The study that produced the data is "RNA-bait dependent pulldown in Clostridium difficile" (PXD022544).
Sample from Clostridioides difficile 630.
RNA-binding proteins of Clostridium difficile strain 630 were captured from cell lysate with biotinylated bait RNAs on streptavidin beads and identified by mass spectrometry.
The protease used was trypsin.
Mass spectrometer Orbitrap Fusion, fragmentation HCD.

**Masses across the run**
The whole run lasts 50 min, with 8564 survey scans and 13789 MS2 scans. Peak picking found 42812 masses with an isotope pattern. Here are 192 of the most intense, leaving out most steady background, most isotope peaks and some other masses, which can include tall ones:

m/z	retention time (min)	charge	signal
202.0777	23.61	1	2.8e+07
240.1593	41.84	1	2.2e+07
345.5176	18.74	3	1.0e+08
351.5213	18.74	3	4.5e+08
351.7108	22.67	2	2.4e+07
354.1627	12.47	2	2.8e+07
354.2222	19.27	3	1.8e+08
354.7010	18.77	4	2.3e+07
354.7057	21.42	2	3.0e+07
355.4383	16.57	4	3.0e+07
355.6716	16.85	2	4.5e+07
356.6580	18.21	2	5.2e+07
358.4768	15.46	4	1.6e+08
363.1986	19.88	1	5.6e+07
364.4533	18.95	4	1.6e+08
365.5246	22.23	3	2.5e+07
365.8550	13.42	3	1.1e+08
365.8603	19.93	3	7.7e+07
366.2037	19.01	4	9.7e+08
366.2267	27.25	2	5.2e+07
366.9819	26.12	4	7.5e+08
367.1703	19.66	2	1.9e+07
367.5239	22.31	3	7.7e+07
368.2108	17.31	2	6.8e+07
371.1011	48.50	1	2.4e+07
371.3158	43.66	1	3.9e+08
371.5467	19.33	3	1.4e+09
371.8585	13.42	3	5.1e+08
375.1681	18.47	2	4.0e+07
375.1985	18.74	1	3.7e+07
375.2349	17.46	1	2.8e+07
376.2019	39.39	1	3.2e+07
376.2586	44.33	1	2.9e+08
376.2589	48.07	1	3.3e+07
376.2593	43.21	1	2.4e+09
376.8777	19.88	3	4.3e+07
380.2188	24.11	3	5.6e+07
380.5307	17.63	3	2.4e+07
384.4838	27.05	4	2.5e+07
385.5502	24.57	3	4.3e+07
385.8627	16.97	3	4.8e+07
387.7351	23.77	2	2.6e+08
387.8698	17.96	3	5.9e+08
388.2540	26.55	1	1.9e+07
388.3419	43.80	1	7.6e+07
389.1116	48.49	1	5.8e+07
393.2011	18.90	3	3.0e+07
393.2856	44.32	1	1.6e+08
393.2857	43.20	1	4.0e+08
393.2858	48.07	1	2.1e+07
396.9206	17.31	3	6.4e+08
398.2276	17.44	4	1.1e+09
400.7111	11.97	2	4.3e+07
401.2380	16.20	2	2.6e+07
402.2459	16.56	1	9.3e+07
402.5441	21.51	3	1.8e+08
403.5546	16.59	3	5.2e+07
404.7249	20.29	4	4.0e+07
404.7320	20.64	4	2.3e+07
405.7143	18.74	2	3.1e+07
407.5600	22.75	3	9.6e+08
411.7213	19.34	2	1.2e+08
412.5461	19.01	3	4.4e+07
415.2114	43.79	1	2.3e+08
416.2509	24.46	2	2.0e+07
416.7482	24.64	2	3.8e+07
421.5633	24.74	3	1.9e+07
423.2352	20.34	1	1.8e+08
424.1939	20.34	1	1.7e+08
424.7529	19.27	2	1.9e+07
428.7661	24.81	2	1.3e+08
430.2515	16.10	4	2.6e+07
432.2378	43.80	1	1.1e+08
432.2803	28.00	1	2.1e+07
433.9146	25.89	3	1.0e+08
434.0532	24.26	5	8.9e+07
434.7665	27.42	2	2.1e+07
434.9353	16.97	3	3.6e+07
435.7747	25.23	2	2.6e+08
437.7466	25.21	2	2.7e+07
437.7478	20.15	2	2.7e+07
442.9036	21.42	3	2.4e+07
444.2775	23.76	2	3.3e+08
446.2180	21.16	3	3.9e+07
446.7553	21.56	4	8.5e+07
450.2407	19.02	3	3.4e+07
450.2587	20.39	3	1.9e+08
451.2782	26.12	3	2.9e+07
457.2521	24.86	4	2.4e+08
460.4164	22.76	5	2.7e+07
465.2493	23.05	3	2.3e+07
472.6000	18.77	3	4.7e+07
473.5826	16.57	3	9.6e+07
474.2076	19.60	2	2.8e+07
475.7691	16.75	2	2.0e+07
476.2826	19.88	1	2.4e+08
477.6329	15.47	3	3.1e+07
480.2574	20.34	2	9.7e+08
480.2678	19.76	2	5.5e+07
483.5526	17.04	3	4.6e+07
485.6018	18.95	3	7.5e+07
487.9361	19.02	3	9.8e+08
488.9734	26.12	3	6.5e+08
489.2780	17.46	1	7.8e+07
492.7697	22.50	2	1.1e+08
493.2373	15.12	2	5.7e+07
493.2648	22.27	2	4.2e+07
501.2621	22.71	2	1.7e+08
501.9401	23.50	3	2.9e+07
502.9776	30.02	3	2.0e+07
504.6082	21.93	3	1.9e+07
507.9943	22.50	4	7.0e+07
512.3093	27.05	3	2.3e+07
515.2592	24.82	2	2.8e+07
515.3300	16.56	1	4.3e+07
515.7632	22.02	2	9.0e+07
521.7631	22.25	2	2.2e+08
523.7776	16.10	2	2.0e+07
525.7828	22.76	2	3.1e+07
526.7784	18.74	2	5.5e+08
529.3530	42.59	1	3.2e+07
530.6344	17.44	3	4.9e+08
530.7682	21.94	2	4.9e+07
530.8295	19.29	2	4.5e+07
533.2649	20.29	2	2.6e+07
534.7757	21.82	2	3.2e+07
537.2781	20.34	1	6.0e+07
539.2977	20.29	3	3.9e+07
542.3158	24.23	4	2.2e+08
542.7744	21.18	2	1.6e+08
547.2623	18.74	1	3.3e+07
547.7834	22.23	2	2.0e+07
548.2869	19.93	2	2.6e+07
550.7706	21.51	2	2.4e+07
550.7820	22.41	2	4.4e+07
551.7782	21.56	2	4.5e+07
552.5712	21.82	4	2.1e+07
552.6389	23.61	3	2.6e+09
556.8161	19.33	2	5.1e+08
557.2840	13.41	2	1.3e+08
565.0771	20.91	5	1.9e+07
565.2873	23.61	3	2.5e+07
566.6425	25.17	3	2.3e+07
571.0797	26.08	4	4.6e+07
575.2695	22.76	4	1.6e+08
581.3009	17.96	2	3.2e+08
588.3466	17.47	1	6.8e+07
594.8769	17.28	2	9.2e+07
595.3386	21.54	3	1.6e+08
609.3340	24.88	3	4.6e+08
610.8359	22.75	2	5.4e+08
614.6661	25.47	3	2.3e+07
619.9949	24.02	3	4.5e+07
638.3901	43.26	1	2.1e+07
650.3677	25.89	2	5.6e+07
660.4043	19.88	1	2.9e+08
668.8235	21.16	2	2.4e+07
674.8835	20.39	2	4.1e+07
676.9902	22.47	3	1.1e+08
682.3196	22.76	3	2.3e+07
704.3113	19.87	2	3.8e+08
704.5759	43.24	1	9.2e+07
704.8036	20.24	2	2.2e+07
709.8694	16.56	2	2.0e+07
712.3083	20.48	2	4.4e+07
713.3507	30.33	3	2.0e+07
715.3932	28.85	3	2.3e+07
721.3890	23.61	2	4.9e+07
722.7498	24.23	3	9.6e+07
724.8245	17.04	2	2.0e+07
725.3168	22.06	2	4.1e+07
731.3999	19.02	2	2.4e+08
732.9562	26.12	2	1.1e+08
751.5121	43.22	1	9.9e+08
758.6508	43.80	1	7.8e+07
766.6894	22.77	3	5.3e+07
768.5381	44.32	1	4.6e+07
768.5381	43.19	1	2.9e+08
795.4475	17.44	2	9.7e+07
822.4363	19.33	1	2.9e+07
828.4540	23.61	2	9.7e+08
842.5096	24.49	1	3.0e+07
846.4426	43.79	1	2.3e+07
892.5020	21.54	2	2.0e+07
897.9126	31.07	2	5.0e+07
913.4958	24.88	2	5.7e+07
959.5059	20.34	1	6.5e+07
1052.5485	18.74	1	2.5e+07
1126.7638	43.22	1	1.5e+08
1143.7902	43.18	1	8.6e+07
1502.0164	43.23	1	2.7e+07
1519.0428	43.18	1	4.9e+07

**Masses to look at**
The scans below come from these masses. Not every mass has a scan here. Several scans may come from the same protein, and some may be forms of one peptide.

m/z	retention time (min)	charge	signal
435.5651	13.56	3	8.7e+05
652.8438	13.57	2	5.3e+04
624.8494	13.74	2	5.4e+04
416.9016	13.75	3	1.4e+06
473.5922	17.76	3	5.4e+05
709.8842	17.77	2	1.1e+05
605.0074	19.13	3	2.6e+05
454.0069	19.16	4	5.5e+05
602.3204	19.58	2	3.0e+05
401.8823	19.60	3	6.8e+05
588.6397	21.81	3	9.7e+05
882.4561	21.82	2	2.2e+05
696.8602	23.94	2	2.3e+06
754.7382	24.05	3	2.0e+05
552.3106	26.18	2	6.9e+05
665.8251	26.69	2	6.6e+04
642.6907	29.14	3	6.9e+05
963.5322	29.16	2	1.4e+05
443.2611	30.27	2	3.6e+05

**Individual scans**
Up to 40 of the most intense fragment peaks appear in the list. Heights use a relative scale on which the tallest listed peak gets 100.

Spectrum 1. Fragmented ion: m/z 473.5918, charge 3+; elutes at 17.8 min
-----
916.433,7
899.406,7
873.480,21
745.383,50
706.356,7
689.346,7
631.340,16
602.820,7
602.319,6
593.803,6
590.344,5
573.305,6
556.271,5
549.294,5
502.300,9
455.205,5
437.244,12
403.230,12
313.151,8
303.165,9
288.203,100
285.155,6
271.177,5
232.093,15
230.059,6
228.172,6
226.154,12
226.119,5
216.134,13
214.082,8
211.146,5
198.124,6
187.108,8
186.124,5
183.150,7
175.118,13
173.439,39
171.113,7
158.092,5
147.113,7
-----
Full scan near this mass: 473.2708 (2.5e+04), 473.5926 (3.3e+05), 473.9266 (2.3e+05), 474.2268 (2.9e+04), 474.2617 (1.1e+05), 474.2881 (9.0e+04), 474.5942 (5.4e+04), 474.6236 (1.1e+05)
Best hit: SKSGSVKNEVDLR (0.99)
Peak labels: [(175.118, "y1"), (288.203, "y2"), (403.230, "y3"), (502.300, "y4"), (631.340, "y5"), (745.383, "y6"), (873.480, "y7"), (437.244, "y7(2+)"), (602.319, "y11(2+)"), (216.134, "b2"), (303.165, "b3"), (158.092, "y1-NH3"), (271.177, "y2-NH3"), (593.803, "y11-NH3(2+)"), (198.124, "b2-H2O"), (285.155, "b3-H2O"), (187.108, "int. SV"), (214.082, "int. SGS-H2O"), (228.172, "int. VK"), (232.093, "int. SGS"), (602.820, "y11(2+) iso1")]

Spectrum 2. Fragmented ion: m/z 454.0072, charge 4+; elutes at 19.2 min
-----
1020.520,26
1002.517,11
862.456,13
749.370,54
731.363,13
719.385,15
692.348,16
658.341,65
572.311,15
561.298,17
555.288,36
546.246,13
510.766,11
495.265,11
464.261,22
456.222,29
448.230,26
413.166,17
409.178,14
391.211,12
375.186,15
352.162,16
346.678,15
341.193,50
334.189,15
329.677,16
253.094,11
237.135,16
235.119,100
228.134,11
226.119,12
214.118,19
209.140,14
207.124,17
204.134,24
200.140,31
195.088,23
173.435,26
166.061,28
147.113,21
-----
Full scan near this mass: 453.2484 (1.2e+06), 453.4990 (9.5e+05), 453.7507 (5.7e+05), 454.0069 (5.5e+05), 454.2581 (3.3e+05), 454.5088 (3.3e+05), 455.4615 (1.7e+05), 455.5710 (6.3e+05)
Best hit: VSNKEIKDLKPGEEVK (0.60)
Peak labels: [(147.113, "y1"), (561.298, "y5"), (658.341, "y6"), (329.677, "y6(2+)")]
Likely interfering peptide: TKPHVNIGTIGHVDHGK (4+, m/z 453.25): y2 204.134, y3 341.193, y4 456.222, b4 464.261, y5 555.288, y6 692.348, y7 749.370, y8 862.456, y10 1020.520

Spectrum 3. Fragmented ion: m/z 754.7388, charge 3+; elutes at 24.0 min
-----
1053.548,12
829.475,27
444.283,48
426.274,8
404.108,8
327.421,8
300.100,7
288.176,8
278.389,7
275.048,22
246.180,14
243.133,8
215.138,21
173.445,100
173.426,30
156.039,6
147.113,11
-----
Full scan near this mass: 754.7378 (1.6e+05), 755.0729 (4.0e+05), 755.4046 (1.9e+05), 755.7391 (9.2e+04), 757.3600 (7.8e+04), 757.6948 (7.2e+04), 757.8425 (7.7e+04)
Best hit: IEELRKELTSSM(+15.99)GSLQPTVK (0.90)
Peak labels: [(147.113, "y1"), (246.180, "y2"), (444.283, "y4"), (829.475, "y8"), (243.133, "b2"), (426.274, "y4-H2O"), (215.138, "a2")]

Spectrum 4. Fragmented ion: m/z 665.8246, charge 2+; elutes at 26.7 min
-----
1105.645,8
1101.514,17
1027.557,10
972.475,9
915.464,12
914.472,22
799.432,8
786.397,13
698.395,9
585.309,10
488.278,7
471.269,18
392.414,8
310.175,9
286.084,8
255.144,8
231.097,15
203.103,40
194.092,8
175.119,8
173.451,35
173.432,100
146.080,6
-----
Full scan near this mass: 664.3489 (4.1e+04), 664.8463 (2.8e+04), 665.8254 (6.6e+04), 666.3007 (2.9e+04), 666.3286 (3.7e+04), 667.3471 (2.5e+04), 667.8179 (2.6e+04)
Best hit: (+42.01)-M(+15.99)NLDTLNPAQR (0.99)
Peak labels: [(175.119, "y1"), (471.269, "y4"), (585.309, "y5"), (698.395, "y6"), (799.432, "y7"), (914.472, "y8"), (1027.557, "y9"), (286.084, "b2-H2O")]

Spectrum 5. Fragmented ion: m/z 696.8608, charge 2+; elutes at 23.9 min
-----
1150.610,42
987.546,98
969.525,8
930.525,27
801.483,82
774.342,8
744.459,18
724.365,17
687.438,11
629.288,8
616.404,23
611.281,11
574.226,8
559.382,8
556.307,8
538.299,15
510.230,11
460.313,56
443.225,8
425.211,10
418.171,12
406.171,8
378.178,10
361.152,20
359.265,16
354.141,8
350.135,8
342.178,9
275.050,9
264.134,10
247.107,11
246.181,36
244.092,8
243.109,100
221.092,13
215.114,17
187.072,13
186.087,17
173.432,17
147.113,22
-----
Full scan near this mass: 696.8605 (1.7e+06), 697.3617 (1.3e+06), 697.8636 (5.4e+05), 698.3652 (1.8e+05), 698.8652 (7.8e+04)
Best hit: GGQYGEGGAGVTIVK (0.99)
Peak labels: [(147.113, "y1"), (246.181, "y2"), (359.265, "y3"), (460.313, "y4"), (559.382, "y5"), (616.404, "y6"), (687.438, "y7"), (744.459, "y8"), (801.483, "y9"), (930.525, "y10"), (987.546, "y11"), (1150.610, "y12"), (243.109, "b3"), (406.171, "b4"), (574.226, "b6-H2O"), (215.114, "a3"), (378.178, "a4"), (186.087, "int. GQ"), (187.072, "int. GE"), (221.092, "int. YG"), (244.092, "int. GEG"), (350.135, "int. YGE")]

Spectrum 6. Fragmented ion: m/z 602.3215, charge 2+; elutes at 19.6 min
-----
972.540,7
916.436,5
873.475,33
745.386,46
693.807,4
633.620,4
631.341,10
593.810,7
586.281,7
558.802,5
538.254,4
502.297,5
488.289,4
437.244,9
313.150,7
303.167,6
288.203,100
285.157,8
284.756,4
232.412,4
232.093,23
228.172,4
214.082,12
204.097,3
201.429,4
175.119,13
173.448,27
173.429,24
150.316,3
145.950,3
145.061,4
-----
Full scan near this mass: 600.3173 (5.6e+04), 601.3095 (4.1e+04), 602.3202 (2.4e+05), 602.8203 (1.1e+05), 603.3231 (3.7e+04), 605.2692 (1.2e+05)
Relative to scan 1, the neutral mass is about 215.13 Da lighter. The peaks in common include scan 1's y1, y2, y4, y5, y6, y7 and y7(2+).
Best hit: SGSVKNEVDLR (0.99)
Peak labels: [(175.119, "y1"), (288.203, "y2"), (502.297, "y4"), (631.341, "y5"), (745.386, "y6"), (873.475, "y7"), (437.244, "y7(2+)"), (972.540, "y8"), (558.802, "y10(2+)"), (145.061, "b2"), (232.093, "b3"), (916.436, "b9"), (214.082, "b3-H2O"), (313.150, "b4-H2O"), (204.097, "a3"), (593.810, "parent-NH3(2+)"), (228.172, "int. VK")]

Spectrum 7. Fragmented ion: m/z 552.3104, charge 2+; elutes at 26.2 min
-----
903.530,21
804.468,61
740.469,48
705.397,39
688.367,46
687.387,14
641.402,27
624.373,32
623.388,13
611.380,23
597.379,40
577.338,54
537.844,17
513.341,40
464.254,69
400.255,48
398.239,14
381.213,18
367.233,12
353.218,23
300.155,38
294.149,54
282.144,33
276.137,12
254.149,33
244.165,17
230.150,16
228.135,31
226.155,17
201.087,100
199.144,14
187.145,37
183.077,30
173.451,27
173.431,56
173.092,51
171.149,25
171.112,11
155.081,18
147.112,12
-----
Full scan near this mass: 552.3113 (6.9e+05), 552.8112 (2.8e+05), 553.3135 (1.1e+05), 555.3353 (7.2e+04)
Best hit: EAVVQIGIM(+15.99)K (0.99)
Peak labels: [(147.112, "y1"), (294.149, "y2"), (464.254, "y4"), (577.338, "y5"), (705.397, "y6"), (804.468, "y7"), (903.530, "y8"), (201.087, "b2"), (300.155, "b3"), (230.150, "y2-CH4SO"), (276.137, "y2-H2O"), (400.255, "y4-CH4SO"), (513.341, "y5-CH4SO"), (641.402, "y6-CH4SO"), (688.367, "y6-NH3"), (740.469, "y7-CH4SO"), (183.077, "b2-H2O"), (282.144, "b3-H2O"), (381.213, "b4-H2O"), (173.092, "a2"), (171.112, "int. AV"), (171.149, "int. VV-CO"), (199.144, "int. VV"), (228.135, "int. VQ"), (398.239, "int. AVVQ")]

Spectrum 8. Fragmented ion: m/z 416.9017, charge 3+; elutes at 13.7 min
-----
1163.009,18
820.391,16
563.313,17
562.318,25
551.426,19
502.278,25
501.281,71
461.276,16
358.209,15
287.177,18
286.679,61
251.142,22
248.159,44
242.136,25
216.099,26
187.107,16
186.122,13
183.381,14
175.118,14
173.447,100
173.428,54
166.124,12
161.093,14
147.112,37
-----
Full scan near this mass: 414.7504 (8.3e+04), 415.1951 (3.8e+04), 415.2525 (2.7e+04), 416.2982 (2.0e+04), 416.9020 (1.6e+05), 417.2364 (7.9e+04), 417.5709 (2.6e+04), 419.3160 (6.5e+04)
Best hit: TRKDVSTNVTK (0.99)
Peak labels: [(147.112, "y1"), (248.159, "y2"), (461.276, "y4"), (562.318, "y5"), (501.281, "b4"), (251.142, "b4(2+)"), (242.136, "b4-H2O(2+)")]

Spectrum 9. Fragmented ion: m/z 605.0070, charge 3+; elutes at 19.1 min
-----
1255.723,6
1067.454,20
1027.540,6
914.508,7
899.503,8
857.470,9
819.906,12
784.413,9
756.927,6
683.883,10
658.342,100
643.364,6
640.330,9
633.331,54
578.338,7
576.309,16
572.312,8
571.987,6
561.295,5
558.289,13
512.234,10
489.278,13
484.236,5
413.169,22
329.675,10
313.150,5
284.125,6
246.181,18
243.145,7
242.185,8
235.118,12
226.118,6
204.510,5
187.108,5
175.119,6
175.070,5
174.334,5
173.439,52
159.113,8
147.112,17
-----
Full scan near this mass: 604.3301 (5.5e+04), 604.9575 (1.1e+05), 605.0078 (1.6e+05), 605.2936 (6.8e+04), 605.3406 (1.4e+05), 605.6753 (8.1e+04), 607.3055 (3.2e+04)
Best hit: VSNKEIKDLKPGEEVK (0.99)
Peak labels: [(147.112, "y1"), (246.181, "y2"), (561.295, "y5"), (658.342, "y6"), (329.675, "y6(2+)"), (899.503, "y8"), (1255.723, "y11"), (756.927, "y13(2+)"), (857.470, "y15(2+)"), (571.987, "y15(3+)"), (187.108, "b2"), (558.289, "b5"), (914.508, "b8"), (578.338, "b10(2+)"), (784.413, "b14(2+)"), (640.330, "y6-H2O"), (683.883, "y12-H2O(2+)"), (284.125, "b3-NH3"), (159.113, "a2"), (242.185, "int. IK"), (243.145, "int. NK"), (512.234, "int. PGEEV")]

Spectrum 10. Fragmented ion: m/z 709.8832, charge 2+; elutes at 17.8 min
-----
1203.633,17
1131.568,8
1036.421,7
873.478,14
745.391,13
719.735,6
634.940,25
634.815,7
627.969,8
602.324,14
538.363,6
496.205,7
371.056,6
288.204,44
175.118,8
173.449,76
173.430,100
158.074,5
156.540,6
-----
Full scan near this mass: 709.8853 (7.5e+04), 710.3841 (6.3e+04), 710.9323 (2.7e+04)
The same neutral mass as scan 1, in a different charge state and at about the same time. The peaks in common include scan 1's y1, y2, y6, y7 and y11(2+).
Best hit: SKSGSVKNEVDLR (0.90)
Peak labels: [(175.118, "y1"), (288.204, "y2"), (745.391, "y6"), (873.478, "y7"), (1203.633, "y11"), (602.324, "y11(2+)"), (1131.568, "b11")]

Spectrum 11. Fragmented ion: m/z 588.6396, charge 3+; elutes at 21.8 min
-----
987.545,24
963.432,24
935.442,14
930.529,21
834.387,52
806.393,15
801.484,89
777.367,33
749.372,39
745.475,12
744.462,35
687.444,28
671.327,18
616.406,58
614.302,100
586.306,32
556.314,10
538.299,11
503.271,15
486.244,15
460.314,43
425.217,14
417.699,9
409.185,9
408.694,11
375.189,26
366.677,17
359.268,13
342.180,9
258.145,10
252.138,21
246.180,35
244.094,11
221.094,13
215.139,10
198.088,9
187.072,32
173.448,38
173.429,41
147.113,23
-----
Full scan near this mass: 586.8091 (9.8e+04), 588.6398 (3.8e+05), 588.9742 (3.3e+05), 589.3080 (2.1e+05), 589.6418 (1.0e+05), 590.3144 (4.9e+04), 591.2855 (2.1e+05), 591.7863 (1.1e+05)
Relative to scan 5, the neutral mass is about 371.19 Da heavier. The peaks in common include scan 5's y3, y4, y6, y7, y8, y9, y10 and y11. Moved by the same mass: scan 5's b3 to 614.302 (b6 here), b4 to 777.367 (b7 here).
Best hit: SQRGGQYGEGGAGVTIVK (0.99)
Peak labels: [(147.113, "y1"), (246.180, "y2"), (359.268, "y3"), (460.314, "y4"), (616.406, "y6"), (687.444, "y7"), (744.462, "y8"), (801.484, "y9"), (930.529, "y10"), (987.545, "y11"), (486.244, "b5"), (614.302, "b6"), (777.367, "b7"), (834.387, "b8"), (417.699, "b8(2+)"), (963.432, "b9"), (198.088, "b2-H2O"), (408.694, "b8-H2O(2+)"), (409.185, "b8-NH3(2+)"), (586.306, "a6"), (749.372, "a7"), (806.393, "a8"), (935.442, "a9"), (187.072, "int. GE"), (215.139, "int. TI"), (221.094, "int. YG"), (244.094, "int. GEG"), (258.145, "int. GVT")]

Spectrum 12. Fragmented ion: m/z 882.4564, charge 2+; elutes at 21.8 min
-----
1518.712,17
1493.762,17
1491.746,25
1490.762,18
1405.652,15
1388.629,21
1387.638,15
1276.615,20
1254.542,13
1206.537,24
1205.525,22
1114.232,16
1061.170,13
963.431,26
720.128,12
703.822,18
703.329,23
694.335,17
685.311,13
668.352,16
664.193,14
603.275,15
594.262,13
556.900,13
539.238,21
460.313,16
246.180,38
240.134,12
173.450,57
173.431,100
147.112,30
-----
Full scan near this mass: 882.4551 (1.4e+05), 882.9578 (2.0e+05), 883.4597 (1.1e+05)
Same neutral mass as scan 11, in a different charge state and at about the same time. The peaks in common include that scan's b9, y1, y2 and y4.
Best hit: SQRGGQYGEGGAGVTIVK (0.90)
Peak labels: [(147.112, "y1"), (246.180, "y2"), (460.313, "y4"), (668.352, "y14(2+)"), (963.431, "b9"), (539.238, "b11(2+)"), (1205.525, "b13"), (603.275, "b13(2+)"), (1405.652, "b15"), (703.329, "b15(2+)"), (1518.712, "b16"), (594.262, "b13-H2O(2+)"), (1387.638, "b15-H2O"), (1388.629, "b15-NH3"), (1206.537, "b13 iso1")]

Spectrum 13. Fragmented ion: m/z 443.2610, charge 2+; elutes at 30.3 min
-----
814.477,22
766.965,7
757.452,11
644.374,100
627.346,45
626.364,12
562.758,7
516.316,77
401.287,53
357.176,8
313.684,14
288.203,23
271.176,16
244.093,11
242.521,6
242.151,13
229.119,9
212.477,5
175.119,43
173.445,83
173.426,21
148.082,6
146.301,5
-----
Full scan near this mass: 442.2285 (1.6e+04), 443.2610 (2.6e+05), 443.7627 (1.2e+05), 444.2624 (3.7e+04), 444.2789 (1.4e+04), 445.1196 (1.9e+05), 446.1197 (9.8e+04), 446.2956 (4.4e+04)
Best hit: AGLQDILR (0.99)
Peak labels: [(175.119, "y1"), (288.203, "y2"), (401.287, "y3"), (516.316, "y4"), (644.374, "y5"), (757.452, "y6"), (814.477, "y7"), (242.151, "b3"), (271.176, "y2-NH3"), (626.364, "y5-H2O"), (627.346, "y5-NH3"), (313.684, "y5-H2O(2+)"), (229.119, "int. DI"), (244.093, "int. QD"), (357.176, "int. LQD")]

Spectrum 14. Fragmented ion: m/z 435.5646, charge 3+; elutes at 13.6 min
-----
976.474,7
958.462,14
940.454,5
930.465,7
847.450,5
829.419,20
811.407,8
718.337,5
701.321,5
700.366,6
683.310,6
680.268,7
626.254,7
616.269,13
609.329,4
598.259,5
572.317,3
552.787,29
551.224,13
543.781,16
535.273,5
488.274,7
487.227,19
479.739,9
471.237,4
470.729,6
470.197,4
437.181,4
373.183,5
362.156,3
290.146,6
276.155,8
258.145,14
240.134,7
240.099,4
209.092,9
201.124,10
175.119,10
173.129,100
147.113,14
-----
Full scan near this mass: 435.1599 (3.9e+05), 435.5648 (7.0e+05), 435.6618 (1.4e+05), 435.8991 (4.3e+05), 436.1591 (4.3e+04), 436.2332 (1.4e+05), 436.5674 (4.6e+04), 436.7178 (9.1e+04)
Best hit: SLEQERASKEK (0.99)
Peak labels: [(147.113, "y1"), (276.155, "y2"), (552.787, "y9(2+)"), (609.329, "y10(2+)"), (201.124, "b2"), (258.145, "y2-H2O"), (543.781, "y9-H2O(2+)"), (173.129, "a2")]

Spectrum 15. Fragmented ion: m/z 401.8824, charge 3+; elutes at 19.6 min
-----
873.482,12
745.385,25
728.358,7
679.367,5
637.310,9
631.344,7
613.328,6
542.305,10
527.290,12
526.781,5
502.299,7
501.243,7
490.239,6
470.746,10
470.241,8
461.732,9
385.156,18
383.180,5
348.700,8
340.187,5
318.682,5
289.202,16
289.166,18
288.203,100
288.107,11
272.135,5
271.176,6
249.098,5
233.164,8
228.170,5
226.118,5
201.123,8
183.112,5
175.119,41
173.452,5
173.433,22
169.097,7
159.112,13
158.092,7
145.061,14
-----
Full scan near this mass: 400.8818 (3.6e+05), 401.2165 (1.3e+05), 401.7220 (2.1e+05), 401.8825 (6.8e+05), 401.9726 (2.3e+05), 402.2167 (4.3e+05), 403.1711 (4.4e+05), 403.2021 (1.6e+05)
The same neutral mass as scan 6, at another charge and at about the same time. Recurring here: scan 6's b2, y1, y2, y4, y5, y6 and y7.
Best hit: SGSVKNEVDLR (0.99)
Peak labels: [(175.119, "y1"), (288.203, "y2"), (502.299, "y4"), (631.344, "y5"), (745.385, "y6"), (873.482, "y7"), (145.061, "b2"), (158.092, "y1-NH3"), (271.176, "y2-NH3"), (613.328, "y5-H2O"), (728.358, "y6-NH3"), (228.170, "int. VK")]

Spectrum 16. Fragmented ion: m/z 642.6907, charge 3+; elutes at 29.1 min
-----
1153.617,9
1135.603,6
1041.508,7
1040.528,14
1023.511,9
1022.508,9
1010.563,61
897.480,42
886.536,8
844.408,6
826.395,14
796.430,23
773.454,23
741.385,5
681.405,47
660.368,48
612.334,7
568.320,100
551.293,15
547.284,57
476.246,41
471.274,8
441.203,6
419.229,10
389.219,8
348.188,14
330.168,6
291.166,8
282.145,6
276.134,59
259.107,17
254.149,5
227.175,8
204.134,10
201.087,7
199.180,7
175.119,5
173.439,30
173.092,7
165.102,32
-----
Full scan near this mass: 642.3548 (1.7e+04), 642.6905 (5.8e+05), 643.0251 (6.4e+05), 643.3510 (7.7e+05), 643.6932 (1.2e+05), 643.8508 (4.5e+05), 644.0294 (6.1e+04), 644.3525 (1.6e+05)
Best hit: EAVEKTEGPVLILAGAGSGK (0.99)
Peak labels: [(204.134, "y2"), (291.166, "y3"), (348.188, "y4"), (419.229, "y5"), (476.246, "y6"), (547.284, "y7"), (660.368, "y8"), (773.454, "y9"), (886.536, "y10"), (201.087, "b2"), (844.408, "b8"), (1040.528, "b10"), (1153.617, "b11"), (282.145, "b3-H2O"), (826.395, "b8-H2O"), (1022.508, "b10-H2O"), (1023.511, "b10-NH3"), (1135.603, "b11-H2O"), (173.092, "a2"), (254.149, "int. GPV")]
Likely interfering peptide: FQLTDIPPAQR (2+, m/z 643.35): y1 175.119, b2 276.134, b3 389.219, y5 568.320, y6 681.405, y7 796.430, y8 897.480, y9 1010.563

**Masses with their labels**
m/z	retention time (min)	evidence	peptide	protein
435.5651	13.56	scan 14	SLEQERASKEK	mutS2
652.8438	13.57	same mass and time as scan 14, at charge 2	SLEQERASKEK	mutS2
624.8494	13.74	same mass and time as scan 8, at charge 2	TRKDVSTNVTK	mutS2
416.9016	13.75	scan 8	TRKDVSTNVTK	mutS2
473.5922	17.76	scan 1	SKSGSVKNEVDLR	mutS2
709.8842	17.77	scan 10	SKSGSVKNEVDLR	mutS2
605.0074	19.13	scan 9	VSNKEIKDLKPGEEVK	mutS2
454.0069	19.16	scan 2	VSNKEIKDLKPGEEVK (uncertain)	mutS2, if the peptide is right
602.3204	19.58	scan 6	SGSVKNEVDLR	mutS2
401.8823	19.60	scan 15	SGSVKNEVDLR	mutS2
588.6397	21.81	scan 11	SQRGGQYGEGGAGVTIVK	mutS2
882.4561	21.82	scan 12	SQRGGQYGEGGAGVTIVK	mutS2
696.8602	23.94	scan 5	GGQYGEGGAGVTIVK	mutS2
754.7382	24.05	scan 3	IEELRKELTSSM(+15.99)GSLQPTVK	mutS2
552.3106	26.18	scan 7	EAVVQIGIM(+15.99)K	mutS2
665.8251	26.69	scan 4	(+42.01)-M(+15.99)NLDTLNPAQR	pcrA
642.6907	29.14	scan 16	EAVEKTEGPVLILAGAGSGK	pcrA
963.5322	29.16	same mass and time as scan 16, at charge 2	EAVEKTEGPVLILAGAGSGK	pcrA
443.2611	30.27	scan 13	AGLQDILR	mutS2

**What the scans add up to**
- Scans 1, 3, 5, 6, 7, 8, 9, 10, 11, 12, 13, 14 and 15: 10 peptides of Endonuclease MutS2 (mutS2, Q189Q3). These scans cover residues 596-606, 610-629, 636-651, 670-679, 690-700, 708-720, 759-766 and 773-790 of its 792 residues. Scan 2 may belong here too.
- Scans 4 and 16: 2 peptides of ATP-dependent DNA helicase PcrA (pcrA, Q18D66). These scans cover residues 1-31 of its 754 residues.